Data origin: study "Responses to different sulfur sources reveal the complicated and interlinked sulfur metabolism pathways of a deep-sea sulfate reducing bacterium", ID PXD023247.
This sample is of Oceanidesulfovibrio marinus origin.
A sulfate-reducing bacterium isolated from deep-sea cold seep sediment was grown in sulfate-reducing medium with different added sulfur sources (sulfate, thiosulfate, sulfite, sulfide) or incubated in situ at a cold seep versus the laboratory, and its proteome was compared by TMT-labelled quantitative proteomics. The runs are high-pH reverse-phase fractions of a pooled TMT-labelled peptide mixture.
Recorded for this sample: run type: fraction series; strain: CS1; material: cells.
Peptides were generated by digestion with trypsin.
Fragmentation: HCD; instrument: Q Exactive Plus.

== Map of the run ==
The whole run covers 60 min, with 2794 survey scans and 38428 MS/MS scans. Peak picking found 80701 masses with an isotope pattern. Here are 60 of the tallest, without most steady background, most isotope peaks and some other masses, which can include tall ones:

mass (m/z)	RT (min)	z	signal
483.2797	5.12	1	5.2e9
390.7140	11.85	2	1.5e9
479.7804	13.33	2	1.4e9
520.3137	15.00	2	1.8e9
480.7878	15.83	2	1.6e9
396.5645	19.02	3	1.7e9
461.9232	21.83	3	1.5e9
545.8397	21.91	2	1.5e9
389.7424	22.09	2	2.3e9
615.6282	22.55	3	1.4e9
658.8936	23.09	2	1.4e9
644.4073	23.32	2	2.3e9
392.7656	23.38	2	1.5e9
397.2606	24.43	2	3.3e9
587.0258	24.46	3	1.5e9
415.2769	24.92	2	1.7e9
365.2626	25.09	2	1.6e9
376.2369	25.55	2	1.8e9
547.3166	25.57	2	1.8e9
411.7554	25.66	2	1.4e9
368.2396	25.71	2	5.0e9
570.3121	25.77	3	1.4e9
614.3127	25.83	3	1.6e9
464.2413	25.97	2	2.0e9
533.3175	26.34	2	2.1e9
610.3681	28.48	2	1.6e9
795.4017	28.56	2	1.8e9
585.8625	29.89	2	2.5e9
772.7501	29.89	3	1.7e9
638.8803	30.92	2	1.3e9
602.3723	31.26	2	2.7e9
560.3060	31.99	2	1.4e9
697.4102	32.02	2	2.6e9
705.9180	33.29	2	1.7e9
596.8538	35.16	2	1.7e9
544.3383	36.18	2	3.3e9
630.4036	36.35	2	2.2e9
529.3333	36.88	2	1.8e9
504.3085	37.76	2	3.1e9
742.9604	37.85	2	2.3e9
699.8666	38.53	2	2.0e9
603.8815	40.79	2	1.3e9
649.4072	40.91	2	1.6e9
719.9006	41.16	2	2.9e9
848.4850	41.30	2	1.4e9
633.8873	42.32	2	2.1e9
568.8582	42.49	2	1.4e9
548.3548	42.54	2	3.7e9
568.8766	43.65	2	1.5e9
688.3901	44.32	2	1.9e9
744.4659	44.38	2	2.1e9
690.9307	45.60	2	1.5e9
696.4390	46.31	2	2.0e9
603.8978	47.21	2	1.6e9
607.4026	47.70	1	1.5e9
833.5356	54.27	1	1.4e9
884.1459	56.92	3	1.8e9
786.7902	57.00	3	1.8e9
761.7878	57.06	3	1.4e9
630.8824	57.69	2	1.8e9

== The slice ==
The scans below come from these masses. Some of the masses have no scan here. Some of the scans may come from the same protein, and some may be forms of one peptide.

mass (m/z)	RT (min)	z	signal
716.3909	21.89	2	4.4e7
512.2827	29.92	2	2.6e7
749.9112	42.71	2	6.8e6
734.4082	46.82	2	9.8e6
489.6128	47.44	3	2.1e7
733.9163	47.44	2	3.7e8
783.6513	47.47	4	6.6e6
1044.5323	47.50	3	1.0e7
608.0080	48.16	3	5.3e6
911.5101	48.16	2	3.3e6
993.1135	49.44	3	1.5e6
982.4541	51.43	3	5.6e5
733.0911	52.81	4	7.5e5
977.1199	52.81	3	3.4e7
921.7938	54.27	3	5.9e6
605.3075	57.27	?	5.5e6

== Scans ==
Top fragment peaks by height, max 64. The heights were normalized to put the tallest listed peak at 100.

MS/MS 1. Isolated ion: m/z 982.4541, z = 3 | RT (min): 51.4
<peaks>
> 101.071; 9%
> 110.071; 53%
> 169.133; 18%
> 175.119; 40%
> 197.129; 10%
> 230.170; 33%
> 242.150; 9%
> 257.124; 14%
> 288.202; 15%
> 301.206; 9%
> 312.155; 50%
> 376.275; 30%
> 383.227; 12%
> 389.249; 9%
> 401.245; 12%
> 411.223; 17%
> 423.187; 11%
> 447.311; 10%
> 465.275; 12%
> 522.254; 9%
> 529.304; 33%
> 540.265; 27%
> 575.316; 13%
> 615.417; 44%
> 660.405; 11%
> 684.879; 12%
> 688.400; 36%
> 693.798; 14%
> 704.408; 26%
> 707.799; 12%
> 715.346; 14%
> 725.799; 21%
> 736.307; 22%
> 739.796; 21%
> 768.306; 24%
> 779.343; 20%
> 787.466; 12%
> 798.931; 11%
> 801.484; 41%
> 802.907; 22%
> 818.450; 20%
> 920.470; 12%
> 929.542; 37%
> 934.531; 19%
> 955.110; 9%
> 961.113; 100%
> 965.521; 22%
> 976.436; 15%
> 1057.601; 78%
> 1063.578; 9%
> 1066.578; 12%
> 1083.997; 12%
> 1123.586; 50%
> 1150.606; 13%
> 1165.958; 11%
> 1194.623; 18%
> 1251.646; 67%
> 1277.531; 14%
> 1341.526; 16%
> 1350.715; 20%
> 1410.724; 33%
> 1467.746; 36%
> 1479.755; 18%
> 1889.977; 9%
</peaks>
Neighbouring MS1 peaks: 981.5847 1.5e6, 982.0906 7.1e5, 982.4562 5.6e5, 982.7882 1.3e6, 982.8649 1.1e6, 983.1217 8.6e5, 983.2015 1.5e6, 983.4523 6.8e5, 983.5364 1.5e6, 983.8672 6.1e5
Sequence: [+229.1629]-AM[+15.9949]ESDWTC[+57.0215]DHGPYSEFGDLLTLR (prob. 0.90)
Protein: 2Fe-2S iron-sulfur cluster binding domain-containing protein (E8L03_11880, A0ABX6NH41)
Interpreted peaks:
  175.12 y1
  288.20 y2
  389.25 y3
  615.42 y5
  787.47 y7
  934.53 y8
  1063.58 y9
  1150.61 y10
  1410.72 y12
  1467.75 y13
  802.91 y14^2
  1084.00 y18^2
  301.21 b1
  779.34 b5
  1341.53 b9
  739.80 b10^2
  768.31 b11^2
  1165.96 b18^2
  715.35 b5-CH4SO
  1277.53 b9-CH4SO
  961.11 prec-CH4SO^3
  976.44 prec-H2O^3
  110.07 imm H
  230.17 tag ion

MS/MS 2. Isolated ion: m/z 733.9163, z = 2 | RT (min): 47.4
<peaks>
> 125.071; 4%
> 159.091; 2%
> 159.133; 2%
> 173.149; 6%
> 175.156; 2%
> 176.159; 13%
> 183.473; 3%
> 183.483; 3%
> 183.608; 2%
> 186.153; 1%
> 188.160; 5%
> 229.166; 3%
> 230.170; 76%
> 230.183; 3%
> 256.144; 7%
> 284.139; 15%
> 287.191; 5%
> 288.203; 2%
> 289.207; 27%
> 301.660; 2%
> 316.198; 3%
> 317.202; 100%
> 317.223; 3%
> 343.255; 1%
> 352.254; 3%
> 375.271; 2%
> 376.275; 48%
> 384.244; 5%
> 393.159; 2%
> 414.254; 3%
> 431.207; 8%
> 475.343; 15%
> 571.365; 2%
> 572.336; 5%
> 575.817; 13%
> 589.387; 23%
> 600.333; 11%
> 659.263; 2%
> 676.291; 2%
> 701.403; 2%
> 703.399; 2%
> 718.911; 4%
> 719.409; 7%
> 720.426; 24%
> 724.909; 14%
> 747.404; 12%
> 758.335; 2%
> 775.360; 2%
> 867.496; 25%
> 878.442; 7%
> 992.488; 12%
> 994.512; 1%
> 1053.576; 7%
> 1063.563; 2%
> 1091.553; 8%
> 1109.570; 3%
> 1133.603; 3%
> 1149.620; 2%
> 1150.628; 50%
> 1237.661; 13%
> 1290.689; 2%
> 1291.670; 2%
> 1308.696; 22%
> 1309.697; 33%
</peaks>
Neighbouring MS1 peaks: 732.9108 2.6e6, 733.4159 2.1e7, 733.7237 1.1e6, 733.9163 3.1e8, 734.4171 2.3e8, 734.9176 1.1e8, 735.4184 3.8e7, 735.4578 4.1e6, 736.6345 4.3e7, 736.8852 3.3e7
Sequence: [+229.1629]-SPWFMNVK[+229.1629] (prob. 0.99)
Protein: 2Fe-2S iron-sulfur cluster binding domain-containing protein (E8L03_11880, A0ABX6NH41)
Interpreted peaks:
  376.28 y1
  475.34 y2
  589.39 y3
  720.43 y4
  867.50 y5
  1053.58 y6
  1150.63 y7
  575.82 y7^2
  317.20 b1
  414.25 b2
  600.33 b3
  747.40 b4
  878.44 b5
  992.49 b6
  1091.55 b7
  703.40 y4-NH3
  1133.60 y7-NH3
  289.21 a1
  572.34 a3
  719.41 a4
  1063.56 a7
  724.91 prec-H2O^2
  256.14 int PW-CO
  284.14 int PW
  393.16 int FMN
  431.21 int PWF
  676.29 int PWFMN
  775.36 int PWFMNV
  159.09 imm W
  230.17 tag ion

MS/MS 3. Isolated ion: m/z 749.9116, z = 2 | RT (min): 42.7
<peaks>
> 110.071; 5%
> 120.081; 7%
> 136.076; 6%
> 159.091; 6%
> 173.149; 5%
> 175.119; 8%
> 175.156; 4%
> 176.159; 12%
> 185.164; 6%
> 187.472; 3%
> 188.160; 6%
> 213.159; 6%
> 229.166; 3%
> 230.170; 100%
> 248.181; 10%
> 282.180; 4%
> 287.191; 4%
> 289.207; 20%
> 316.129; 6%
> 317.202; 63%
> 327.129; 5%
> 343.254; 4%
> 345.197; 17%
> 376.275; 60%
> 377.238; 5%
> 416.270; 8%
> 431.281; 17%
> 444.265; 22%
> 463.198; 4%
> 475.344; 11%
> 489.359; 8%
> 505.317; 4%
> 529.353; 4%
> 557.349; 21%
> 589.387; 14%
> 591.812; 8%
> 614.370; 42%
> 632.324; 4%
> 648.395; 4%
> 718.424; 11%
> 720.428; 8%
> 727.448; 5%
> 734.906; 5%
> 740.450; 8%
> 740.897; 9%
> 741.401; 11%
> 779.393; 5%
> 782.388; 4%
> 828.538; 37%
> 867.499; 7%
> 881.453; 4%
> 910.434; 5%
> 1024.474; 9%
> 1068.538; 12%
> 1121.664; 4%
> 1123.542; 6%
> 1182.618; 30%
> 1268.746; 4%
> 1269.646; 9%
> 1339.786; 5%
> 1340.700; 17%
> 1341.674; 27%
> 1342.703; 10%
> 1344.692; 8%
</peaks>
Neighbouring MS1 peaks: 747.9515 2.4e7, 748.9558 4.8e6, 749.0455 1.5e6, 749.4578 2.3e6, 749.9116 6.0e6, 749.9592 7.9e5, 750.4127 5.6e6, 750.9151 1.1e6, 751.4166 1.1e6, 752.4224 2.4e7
Compared with scan 2, the neutral mass is about 31.99 Da heavier. The peaks in common include that scan's b1, y1, y2, y3, y4 and y5. Shifted by that mass: scan 2's b3 to 632.32, b4 to 779.39, b5 to 910.43, b6 to 1024.47, b7 to 1123.54.
Sequence: [+229.1629]-SPW[+31.9898]FMNVK[+229.1629] (prob. 0.90)
Protein: 2Fe-2S iron-sulfur cluster binding domain-containing protein (E8L03_11880, A0ABX6NH41)
Interpreted peaks:
  376.28 y1
  475.34 y2
  589.39 y3
  720.43 y4
  867.50 y5
  1182.62 y7
  591.81 y7^2
  317.20 b1
  632.32 b3
  779.39 b4
  910.43 b5
  1024.47 b6
  1123.54 b7
  1068.54 y6-NH3
  289.21 a1
  740.90 prec-H2O^2
  741.40 prec-NH3^2
  463.20 int PW[+31.9898]F
  120.08 imm F
  159.09 imm W
  230.17 tag ion

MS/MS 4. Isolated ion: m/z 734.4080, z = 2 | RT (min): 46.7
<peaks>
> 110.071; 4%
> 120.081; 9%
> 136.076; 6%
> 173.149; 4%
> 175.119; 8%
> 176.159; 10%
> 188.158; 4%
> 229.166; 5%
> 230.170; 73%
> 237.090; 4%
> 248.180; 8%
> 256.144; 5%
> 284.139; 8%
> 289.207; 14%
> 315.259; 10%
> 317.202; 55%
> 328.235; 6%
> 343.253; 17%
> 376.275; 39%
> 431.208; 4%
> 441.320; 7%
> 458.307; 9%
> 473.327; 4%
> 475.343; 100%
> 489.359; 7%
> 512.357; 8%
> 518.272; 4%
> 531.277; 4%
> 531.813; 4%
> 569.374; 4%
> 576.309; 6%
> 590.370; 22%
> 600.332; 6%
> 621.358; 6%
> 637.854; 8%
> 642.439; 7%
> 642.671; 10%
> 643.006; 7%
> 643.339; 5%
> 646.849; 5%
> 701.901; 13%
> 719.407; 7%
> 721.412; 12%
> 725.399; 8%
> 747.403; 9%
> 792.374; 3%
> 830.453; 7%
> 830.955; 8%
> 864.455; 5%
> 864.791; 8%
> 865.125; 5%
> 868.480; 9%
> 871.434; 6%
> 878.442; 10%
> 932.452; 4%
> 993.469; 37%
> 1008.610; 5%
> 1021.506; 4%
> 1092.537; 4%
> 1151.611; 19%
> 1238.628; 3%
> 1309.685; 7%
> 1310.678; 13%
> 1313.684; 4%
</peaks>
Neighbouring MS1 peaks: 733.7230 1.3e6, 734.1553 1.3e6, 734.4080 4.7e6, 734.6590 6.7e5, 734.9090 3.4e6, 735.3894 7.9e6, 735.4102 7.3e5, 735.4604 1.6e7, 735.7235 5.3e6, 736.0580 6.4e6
Relative to scan 2, this peptide measures about 0.98 Da heavier. Shared peaks include that scan's b1, b3, b4, b5, y1 and y2. Moved by the same mass: that scan's b6 to 993.47, b7 to 1092.54, y3 to 590.37, y4 to 721.41, y5 to 868.48.
Sequence: [+229.1629]-SPWFMN[+0.9840]VK[+229.1629] (prob. 0.99)
Protein: 2Fe-2S iron-sulfur cluster binding domain-containing protein (E8L03_11880, A0ABX6NH41)
Interpreted peaks:
  376.28 y1
  475.34 y2
  590.37 y3
  721.41 y4
  868.48 y5
  1151.61 y7
  576.31 y7^2
  317.20 b1
  600.33 b3
  747.40 b4
  878.44 b5
  993.47 b6
  1092.54 b7
  289.21 a1
  719.41 a4
  725.40 prec-H2O^2
  256.14 int PW-CO
  284.14 int PW
  431.21 int PWF
  120.08 imm F
  230.17 tag ion

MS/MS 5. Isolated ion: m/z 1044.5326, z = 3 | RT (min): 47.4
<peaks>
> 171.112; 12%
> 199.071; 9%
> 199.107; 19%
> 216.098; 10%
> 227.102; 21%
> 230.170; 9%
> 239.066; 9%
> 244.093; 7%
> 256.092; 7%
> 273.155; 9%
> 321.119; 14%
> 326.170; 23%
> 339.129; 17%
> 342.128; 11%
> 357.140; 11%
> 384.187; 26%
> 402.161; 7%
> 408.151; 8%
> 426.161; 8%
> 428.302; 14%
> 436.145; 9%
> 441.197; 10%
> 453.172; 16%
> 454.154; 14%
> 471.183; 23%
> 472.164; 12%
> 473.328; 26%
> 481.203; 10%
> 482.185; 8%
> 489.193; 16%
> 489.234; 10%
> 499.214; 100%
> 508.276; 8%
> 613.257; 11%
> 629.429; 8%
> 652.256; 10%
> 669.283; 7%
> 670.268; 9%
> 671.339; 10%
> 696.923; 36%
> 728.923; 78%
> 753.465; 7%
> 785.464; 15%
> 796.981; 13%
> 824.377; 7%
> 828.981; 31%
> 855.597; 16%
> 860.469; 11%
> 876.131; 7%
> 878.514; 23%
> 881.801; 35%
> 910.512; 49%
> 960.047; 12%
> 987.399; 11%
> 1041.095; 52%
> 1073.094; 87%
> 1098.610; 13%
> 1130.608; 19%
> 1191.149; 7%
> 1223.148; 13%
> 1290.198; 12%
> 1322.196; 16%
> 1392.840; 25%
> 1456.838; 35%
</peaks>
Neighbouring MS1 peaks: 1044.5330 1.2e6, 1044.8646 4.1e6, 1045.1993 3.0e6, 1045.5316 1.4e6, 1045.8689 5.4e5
Sequence: EGSTNPTGQDPEVYSLPEM[+15.9949]IDILRPK[+229.1629] (prob. 0.90)
Protein: 2Fe-2S iron-sulfur cluster binding domain-containing protein (E8L03_11880, A0ABX6NH41)
Interpreted peaks:
  473.33 y2
  629.43 y3
  855.60 y5
  428.30 y5^2
  1456.84 y10
  728.92 y10^2
  785.46 y11^2
  828.98 y12^2
  910.51 y13^2
  960.05 y14^2
  1073.09 y16^2
  1130.61 y17^2
  1223.15 y19^2
  1322.20 y21^2
  489.19 b5
  987.40 b10
  1392.84 y10-CH4SO
  696.92 y10-CH4SO^2
  753.47 y11-CH4SO^2
  796.98 y12-CH4SO^2
  878.51 y13-CH4SO^2
  1041.10 y16-CH4SO^2
  1098.61 y17-CH4SO^2
  1191.15 y19-CH4SO^2
  1290.20 y21-CH4SO^2
  256.09 b3-H2O
  357.14 b4-H2O
  471.18 b5-H2O
  472.16 b5-NH3
  669.28 b7-H2O
  670.27 b7-NH3
  171.11 int PT-CO
  199.11 int PT
  216.10 int TN
  227.10 int PE
  244.09 int QD
  326.17 int PEV
  342.13 int DPE
  384.19 int PTGQ
  402.16 int TGQD
  441.20 int DPEV
  489.23 int PEVY
  499.21 int PTGQD
  230.17 tag ion

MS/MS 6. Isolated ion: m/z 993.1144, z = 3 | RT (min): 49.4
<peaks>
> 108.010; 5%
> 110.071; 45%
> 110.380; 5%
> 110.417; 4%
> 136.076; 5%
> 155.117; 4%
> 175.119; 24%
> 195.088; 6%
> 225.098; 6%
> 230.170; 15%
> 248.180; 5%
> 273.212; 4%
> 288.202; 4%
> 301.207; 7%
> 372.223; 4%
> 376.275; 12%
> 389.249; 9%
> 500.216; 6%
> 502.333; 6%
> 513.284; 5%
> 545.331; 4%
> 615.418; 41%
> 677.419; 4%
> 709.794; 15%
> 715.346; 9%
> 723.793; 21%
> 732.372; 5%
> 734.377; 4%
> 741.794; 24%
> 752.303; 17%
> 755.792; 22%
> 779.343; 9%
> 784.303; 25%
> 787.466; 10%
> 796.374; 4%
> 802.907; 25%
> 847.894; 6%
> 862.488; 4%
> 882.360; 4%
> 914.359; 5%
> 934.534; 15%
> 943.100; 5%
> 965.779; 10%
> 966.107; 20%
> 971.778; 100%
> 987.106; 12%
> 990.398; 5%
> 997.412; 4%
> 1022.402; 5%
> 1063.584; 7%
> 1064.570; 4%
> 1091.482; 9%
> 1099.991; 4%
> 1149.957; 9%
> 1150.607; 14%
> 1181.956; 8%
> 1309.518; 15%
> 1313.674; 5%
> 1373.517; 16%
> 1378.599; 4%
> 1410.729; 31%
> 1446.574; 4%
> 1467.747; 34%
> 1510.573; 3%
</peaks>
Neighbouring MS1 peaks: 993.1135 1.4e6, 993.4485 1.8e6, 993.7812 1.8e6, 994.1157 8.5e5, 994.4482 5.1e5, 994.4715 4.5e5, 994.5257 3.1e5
Against scan 1, the neutral mass is about 31.98 Da heavier. Shared peaks include that scan's y5, y7, y8, y9, y10, y12, y13 and y14^2. Moved by the same mass, divided by the ion's charge: scan 1's b9 to 1373.52, b10^2 to 755.79, b11^2 to 784.30, b18^2 to 1181.96, y18^2 to 1099.99.
Sequence: [+229.1629]-AM[+15.9949]ESDW[+31.9898]TC[+57.0215]DHGPYSEFGDLLTLR (prob. 0.90)
Protein: 2Fe-2S iron-sulfur cluster binding domain-containing protein (E8L03_11880, A0ABX6NH41)
Interpreted peaks:
  175.12 y1
  288.20 y2
  389.25 y3
  502.33 y4
  615.42 y5
  787.47 y7
  934.53 y8
  1063.58 y9
  1150.61 y10
  1313.67 y11
  1410.73 y12
  1467.75 y13
  734.38 y13^2
  802.91 y14^2
  1099.99 y18^2
  301.21 b1
  779.34 b5
  997.41 b6
  1373.52 b9
  1510.57 b10
  755.79 b10^2
  784.30 b11^2
  914.36 b13^2
  1022.40 b15^2
  1181.96 b18^2
  372.22 y3-NH3
  1091.48 y18-NH3^2
  513.28 b3-CH4SO
  715.35 b5-CH4SO
  1309.52 b9-CH4SO
  1446.57 b10-CH4SO
  273.21 a1
  971.78 prec-CH4SO^3
  987.11 prec-H2O^3
  195.09 int HG
  110.07 imm H
  136.08 imm Y
  230.17 tag ion

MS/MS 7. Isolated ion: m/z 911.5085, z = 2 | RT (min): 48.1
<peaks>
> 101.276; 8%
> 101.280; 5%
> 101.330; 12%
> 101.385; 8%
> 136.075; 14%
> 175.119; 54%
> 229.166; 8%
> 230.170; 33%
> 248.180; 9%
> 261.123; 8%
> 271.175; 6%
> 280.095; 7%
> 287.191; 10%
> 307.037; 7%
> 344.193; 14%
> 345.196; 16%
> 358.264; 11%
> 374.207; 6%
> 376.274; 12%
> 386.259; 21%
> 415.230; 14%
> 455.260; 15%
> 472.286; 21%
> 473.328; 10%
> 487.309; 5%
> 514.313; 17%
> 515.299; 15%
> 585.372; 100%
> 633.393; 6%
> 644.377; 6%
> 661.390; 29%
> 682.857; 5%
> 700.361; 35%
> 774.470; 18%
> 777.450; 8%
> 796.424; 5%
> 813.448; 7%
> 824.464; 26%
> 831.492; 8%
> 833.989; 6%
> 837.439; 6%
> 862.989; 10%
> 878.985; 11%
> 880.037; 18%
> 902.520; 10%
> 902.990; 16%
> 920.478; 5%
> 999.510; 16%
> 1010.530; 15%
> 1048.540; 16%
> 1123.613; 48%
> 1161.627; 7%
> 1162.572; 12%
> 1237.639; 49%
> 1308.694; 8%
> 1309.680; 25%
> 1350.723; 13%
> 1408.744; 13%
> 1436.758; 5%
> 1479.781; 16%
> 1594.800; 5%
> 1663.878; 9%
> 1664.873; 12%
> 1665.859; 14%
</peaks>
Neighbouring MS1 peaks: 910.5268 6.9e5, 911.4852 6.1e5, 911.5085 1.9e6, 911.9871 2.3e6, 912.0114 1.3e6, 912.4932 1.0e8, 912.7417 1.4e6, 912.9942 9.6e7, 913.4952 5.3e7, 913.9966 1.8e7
Sequence: [+229.1629]-GVQFIGAGYDIPSIR (prob. 0.99)
Protein: 2Fe-2S iron-sulfur cluster binding domain-containing protein (E8L03_11880, A0ABX6NH41)
Interpreted peaks:
  175.12 y1
  472.29 y4
  585.37 y5
  920.48 y8
  1048.54 y10
  1161.63 y11
  1308.69 y12
  1436.76 y13
  287.19 b1
  386.26 b2
  514.31 b3
  661.39 b4
  774.47 b5
  831.49 b6
  902.52 b7
  1237.64 b10
  1350.72 b11
  271.18 y2-NH3
  455.26 y4-NH3
  358.26 a2
  633.39 a4
  902.99 prec-NH3^2
  136.08 imm Y
  230.17 tag ion
Another precursor seems to contribute: [+229.1629]-DAVADLGEYPYLIR, 2+, precursor 912.49. Ions: b3 515.30, y6 824.46, y8 1010.53, y9 1123.61, y11 1309.68, y12 1408.74, y13 1479.78

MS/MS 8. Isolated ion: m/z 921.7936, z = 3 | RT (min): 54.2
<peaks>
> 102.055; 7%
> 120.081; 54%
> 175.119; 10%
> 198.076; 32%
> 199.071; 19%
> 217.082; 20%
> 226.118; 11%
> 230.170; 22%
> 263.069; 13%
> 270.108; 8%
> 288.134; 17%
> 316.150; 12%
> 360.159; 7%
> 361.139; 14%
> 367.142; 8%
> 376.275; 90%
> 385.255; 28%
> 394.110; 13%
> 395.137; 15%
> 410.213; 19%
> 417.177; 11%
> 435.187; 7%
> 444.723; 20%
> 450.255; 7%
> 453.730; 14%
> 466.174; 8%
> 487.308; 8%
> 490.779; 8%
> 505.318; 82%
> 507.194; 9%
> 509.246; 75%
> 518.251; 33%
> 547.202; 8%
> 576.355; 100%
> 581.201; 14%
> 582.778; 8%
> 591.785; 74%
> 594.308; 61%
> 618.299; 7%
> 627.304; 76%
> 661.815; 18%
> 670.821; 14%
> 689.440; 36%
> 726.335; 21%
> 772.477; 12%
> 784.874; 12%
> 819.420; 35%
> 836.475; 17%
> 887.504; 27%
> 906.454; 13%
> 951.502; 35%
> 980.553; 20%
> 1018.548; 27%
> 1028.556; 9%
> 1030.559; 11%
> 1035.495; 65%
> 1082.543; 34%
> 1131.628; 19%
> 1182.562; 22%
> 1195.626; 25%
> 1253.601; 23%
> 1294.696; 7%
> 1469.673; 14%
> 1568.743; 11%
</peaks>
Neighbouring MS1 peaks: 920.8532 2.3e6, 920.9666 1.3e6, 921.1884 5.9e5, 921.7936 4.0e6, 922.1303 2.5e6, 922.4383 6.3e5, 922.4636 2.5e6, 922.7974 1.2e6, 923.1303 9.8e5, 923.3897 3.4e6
Sequence: [+229.1629]-GYGSPQSEFASEVLMDM[+15.9949]LAEK[+229.1629] (prob. 0.99)
Protein: 2Fe-2S iron-sulfur cluster binding domain-containing protein (E8L03_11880, A0ABX6NH41)
Interpreted peaks:
  376.28 y1
  505.32 y2
  576.36 y3
  689.44 y4
  836.48 y5
  951.50 y6
  1082.54 y7
  1195.63 y8
  1294.70 y9
  450.26 b2
  594.31 b4
  819.42 b6
  906.45 b7
  1035.50 b8
  1182.56 b9
  1253.60 b10
  1469.67 b12
  1568.74 b13
  487.31 y2-H2O
  772.48 y5-CH4SO
  887.50 y6-CH4SO
  1018.55 y7-CH4SO
  1131.63 y8-CH4SO
  199.07 int SE-H2O
  217.08 int SE
  226.12 int PQ
  263.07 int DM[+15.9949]
  316.15 int SEV
  360.16 int LMD
  394.11 int MDM[+15.9949]
  435.19 int SEFA
  507.19 int LMDM[+15.9949]
  102.06 imm E
  120.08 imm F
  230.17 tag ion

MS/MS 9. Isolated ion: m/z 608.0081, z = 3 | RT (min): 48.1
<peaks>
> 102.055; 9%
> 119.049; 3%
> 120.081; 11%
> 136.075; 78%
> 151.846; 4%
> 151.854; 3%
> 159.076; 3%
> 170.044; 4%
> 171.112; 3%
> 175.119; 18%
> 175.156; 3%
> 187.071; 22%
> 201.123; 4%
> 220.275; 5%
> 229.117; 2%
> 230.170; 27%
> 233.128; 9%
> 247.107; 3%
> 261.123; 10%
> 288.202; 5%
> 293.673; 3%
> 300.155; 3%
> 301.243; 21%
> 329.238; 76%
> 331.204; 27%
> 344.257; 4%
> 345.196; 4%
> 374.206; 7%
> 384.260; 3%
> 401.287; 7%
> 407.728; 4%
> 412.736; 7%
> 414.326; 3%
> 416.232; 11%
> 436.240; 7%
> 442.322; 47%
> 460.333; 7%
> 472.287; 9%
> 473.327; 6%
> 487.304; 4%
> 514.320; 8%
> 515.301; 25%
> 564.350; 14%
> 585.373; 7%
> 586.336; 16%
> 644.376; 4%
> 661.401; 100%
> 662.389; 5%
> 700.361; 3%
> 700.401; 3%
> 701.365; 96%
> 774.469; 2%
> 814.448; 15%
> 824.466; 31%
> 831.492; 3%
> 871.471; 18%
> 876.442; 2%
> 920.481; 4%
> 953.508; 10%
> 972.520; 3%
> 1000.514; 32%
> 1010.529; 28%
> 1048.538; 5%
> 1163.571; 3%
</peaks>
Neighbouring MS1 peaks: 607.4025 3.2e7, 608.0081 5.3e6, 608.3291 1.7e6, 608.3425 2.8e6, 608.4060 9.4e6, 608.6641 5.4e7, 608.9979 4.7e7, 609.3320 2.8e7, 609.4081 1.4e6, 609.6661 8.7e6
Same neutral mass as scan 7, in a different charge state and at about the same time. Shared peaks include scan 7's b3, b5, b6, y1, y4, y5, y8 and y10.
Sequence: [+229.1629]-GVQFIGAGYDIPSIR (prob. 0.95)
Protein: 2Fe-2S iron-sulfur cluster binding domain-containing protein (E8L03_11880, A0ABX6NH41)
Interpreted peaks:
  175.12 y1
  288.20 y2
  472.29 y4
  585.37 y5
  700.40 y6
  920.48 y8
  1048.54 y10
  514.32 b3
  774.47 b5
  831.49 b6
  120.08 imm F
  136.08 imm Y
  230.17 tag ion
Another precursor seems to contribute: [+229.1629]-DAVADLGEYPYLIR, 3+, precursor 608.66. Ions: y3 401.29, b2 416.23, b3 515.30, y4 564.35, b4 586.34, y5 661.40, b5 701.37, b6 814.45, y6 824.47, b7 871.47, y7 953.51, b8 1000.51, y8 1010.53, b9 1163.57

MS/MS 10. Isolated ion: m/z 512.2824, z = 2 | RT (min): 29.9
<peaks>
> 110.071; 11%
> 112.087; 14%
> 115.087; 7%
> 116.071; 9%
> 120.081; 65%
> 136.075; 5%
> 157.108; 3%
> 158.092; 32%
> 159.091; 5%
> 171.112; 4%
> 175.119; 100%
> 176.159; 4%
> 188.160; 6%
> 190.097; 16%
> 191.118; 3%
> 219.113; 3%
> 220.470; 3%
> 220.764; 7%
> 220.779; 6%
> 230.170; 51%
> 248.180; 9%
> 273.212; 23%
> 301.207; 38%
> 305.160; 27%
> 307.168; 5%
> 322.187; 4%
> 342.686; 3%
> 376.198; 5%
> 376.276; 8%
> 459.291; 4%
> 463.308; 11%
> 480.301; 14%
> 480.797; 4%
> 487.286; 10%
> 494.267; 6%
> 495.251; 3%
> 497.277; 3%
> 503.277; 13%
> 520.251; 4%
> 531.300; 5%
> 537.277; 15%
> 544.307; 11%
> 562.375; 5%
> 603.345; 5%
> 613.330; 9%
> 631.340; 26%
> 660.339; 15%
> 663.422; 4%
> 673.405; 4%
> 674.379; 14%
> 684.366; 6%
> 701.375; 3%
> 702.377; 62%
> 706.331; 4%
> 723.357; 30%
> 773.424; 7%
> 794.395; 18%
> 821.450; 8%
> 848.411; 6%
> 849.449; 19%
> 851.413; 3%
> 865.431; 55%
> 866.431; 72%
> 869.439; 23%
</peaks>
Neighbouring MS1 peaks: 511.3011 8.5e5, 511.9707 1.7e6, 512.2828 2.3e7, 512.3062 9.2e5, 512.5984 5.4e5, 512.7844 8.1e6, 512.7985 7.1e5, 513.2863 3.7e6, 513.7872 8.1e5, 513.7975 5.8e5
Sequence: [+229.1629]-AWGSAFR (prob. 0.99)
Protein: 2Fe-2S iron-sulfur cluster binding domain-containing protein (E8L03_11880, A0ABX6NH41)
Interpreted peaks:
  175.12 y1
  322.19 y2
  537.28 y5
  723.36 y6
  301.21 b1
  487.29 b2
  544.31 b3
  631.34 b4
  702.38 b5
  849.45 b6
  157.11 y1-H2O
  158.09 y1-NH3
  305.16 y2-NH3
  376.20 y3-NH3
  520.25 y5-NH3
  706.33 y6-NH3
  613.33 b4-H2O
  684.37 b5-H2O
  273.21 a1
  459.29 a2
  603.35 a4
  674.38 a5
  821.45 a6
  503.28 prec-H2O^2
  191.12 int AF-CO
  219.11 int AF
  112.09 imm R-NH3
  120.08 imm F
  159.09 imm W
  230.17 tag ion

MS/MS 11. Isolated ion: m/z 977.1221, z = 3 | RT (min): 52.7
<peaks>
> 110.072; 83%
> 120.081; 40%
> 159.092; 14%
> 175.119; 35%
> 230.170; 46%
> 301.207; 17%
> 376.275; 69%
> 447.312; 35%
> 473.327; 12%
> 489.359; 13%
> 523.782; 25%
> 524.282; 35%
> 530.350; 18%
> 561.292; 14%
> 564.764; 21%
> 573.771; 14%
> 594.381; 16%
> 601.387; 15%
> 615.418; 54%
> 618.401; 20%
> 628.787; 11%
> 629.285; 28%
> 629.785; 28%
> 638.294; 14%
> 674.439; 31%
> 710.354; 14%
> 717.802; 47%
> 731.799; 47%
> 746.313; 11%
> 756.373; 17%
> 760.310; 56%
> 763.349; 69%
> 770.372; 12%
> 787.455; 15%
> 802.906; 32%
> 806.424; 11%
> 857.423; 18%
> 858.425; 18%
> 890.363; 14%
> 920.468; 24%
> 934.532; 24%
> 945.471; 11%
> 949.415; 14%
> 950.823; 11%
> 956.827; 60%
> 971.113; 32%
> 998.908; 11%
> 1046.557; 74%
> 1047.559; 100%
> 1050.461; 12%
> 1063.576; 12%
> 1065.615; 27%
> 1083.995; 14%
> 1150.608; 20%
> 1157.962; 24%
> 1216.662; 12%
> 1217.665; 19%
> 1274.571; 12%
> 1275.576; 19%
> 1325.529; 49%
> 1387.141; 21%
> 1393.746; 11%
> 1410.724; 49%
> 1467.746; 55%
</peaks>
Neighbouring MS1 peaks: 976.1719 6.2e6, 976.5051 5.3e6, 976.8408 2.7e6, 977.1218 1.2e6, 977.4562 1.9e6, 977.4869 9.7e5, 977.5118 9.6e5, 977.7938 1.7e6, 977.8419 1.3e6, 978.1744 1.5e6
Compared with scan 1, the neutral mass is about 16.00 Da lighter. Recurring here: scan 1's y5, y8, y9, y10, y12, y13, y14^2 and y18^2. Shifted by that mass, divided by the ion's charge: that scan's b5 to 763.35, b9 to 1325.53, b10^2 to 731.80, b11^2 to 760.31, b18^2 to 1157.96.
Sequence: [+229.1629]-AMESDWTC[+57.0215]DHGPYSEFGDLLTLR (prob. 0.99)
Protein: 2Fe-2S iron-sulfur cluster binding domain-containing protein (E8L03_11880, A0ABX6NH41)
Interpreted peaks:
  175.12 y1
  615.42 y5
  934.53 y8
  1063.58 y9
  1150.61 y10
  1410.72 y12
  1467.75 y13
  802.91 y14^2
  1084.00 y18^2
  301.21 b1
  561.29 b3
  763.35 b5
  1325.53 b9
  731.80 b10^2
  760.31 b11^2
  890.36 b13^2
  1157.96 b18^2
  1046.56 y9-NH3
  523.78 y9-NH3^2
  971.11 prec-H2O^3
  110.07 imm H
  120.08 imm F
  159.09 imm W
  230.17 tag ion

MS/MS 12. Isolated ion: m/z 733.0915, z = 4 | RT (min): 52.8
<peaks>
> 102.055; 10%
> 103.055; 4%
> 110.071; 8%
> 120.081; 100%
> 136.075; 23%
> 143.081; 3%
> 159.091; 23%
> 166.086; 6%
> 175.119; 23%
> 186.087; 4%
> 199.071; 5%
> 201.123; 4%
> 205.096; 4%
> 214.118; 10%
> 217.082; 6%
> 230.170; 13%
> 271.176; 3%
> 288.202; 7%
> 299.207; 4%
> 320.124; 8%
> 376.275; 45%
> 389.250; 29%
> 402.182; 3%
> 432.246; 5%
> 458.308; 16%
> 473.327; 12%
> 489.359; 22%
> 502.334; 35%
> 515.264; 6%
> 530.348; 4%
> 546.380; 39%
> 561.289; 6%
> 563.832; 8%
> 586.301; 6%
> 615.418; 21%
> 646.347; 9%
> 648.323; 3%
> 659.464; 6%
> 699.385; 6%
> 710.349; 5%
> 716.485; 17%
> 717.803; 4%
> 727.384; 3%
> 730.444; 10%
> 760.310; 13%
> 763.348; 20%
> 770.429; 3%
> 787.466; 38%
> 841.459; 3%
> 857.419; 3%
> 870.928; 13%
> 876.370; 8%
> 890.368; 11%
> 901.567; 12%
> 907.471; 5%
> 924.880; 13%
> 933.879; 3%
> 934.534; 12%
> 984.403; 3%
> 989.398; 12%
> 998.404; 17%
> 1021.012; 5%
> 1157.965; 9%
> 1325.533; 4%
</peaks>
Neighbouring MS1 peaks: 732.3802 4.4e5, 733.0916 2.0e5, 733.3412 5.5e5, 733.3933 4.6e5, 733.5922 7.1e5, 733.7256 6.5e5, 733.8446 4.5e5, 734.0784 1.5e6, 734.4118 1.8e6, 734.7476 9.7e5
The same neutral mass as scan 11, in a different charge state and at about the same time. The peaks in common include that scan's b5, b9, b11^2, b13^2, b18^2, y1, y5 and y8.
Sequence: [+229.1629]-AMESDWTC[+57.0215]DHGPYSEFGDLLTLR (prob. 0.99)
Protein: 2Fe-2S iron-sulfur cluster binding domain-containing protein (E8L03_11880, A0ABX6NH41)
Interpreted peaks:
  175.12 y1
  288.20 y2
  389.25 y3
  502.33 y4
  615.42 y5
  730.44 y6
  787.47 y7
  934.53 y8
  432.25 b2
  561.29 b3
  648.32 b4
  763.35 b5
  1325.53 b9
  760.31 b11^2
  890.37 b13^2
  933.88 b14^2
  998.40 b15^2
  1157.97 b18^2
  271.18 y2-NH3
  299.21 y5-H2O^2
  924.88 b14-H2O^2
  989.40 b15-H2O^2
  199.07 int ES-H2O
  205.10 int FG
  217.08 int ES
  320.12 int FGD
  102.06 imm E
  110.07 imm H
  120.08 imm F
  136.08 imm Y
  159.09 imm W
  230.17 tag ion

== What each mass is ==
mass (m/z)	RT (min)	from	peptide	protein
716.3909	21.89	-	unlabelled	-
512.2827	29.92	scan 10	[+229.1629]-AWGSAFR	2Fe-2S iron-sulfur cluster binding domain-containing protein (A0ABX6NH41)
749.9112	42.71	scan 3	[+229.1629]-SPW[+31.9898]FMNVK[+229.1629]	2Fe-2S iron-sulfur cluster binding domain-containing protein (A0ABX6NH41)
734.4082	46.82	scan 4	[+229.1629]-SPWFMN[+0.9840]VK[+229.1629]	2Fe-2S iron-sulfur cluster binding domain-containing protein (A0ABX6NH41)
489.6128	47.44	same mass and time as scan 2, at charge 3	[+229.1629]-SPWFMNVK[+229.1629]	2Fe-2S iron-sulfur cluster binding domain-containing protein (A0ABX6NH41)
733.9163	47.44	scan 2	[+229.1629]-SPWFMNVK[+229.1629]	2Fe-2S iron-sulfur cluster binding domain-containing protein (A0ABX6NH41)
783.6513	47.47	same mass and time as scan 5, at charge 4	EGSTNPTGQDPEVYSLPEM[+15.9949]IDILRPK[+229.1629]	2Fe-2S iron-sulfur cluster binding domain-containing protein (A0ABX6NH41)
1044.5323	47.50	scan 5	EGSTNPTGQDPEVYSLPEM[+15.9949]IDILRPK[+229.1629]	2Fe-2S iron-sulfur cluster binding domain-containing protein (A0ABX6NH41)
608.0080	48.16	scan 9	[+229.1629]-GVQFIGAGYDIPSIR	2Fe-2S iron-sulfur cluster binding domain-containing protein (A0ABX6NH41)
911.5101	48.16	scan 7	[+229.1629]-GVQFIGAGYDIPSIR	2Fe-2S iron-sulfur cluster binding domain-containing protein (A0ABX6NH41)
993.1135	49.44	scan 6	[+229.1629]-AM[+15.9949]ESDW[+31.9898]TC[+57.0215]DHGPYSEFGDLLTLR	2Fe-2S iron-sulfur cluster binding domain-containing protein (A0ABX6NH41)
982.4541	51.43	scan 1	[+229.1629]-AM[+15.9949]ESDWTC[+57.0215]DHGPYSEFGDLLTLR	2Fe-2S iron-sulfur cluster binding domain-containing protein (A0ABX6NH41)
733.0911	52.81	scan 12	[+229.1629]-AMESDWTC[+57.0215]DHGPYSEFGDLLTLR	2Fe-2S iron-sulfur cluster binding domain-containing protein (A0ABX6NH41)
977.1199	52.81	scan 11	[+229.1629]-AMESDWTC[+57.0215]DHGPYSEFGDLLTLR	2Fe-2S iron-sulfur cluster binding domain-containing protein (A0ABX6NH41)
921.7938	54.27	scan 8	[+229.1629]-GYGSPQSEFASEVLMDM[+15.9949]LAEK[+229.1629]	2Fe-2S iron-sulfur cluster binding domain-containing protein (A0ABX6NH41)
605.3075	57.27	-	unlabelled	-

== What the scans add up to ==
- Scans 1, 2, 3, 4, 5, 6, 7, 8, 9, 10, 11 and 12: 6 peptides of 2Fe-2S iron-sulfur cluster binding domain-containing protein (E8L03_11880, A0ABX6NH41). These scans cover residues 461-468, 479-516, 527-554 and 570-595 of its 907 residues.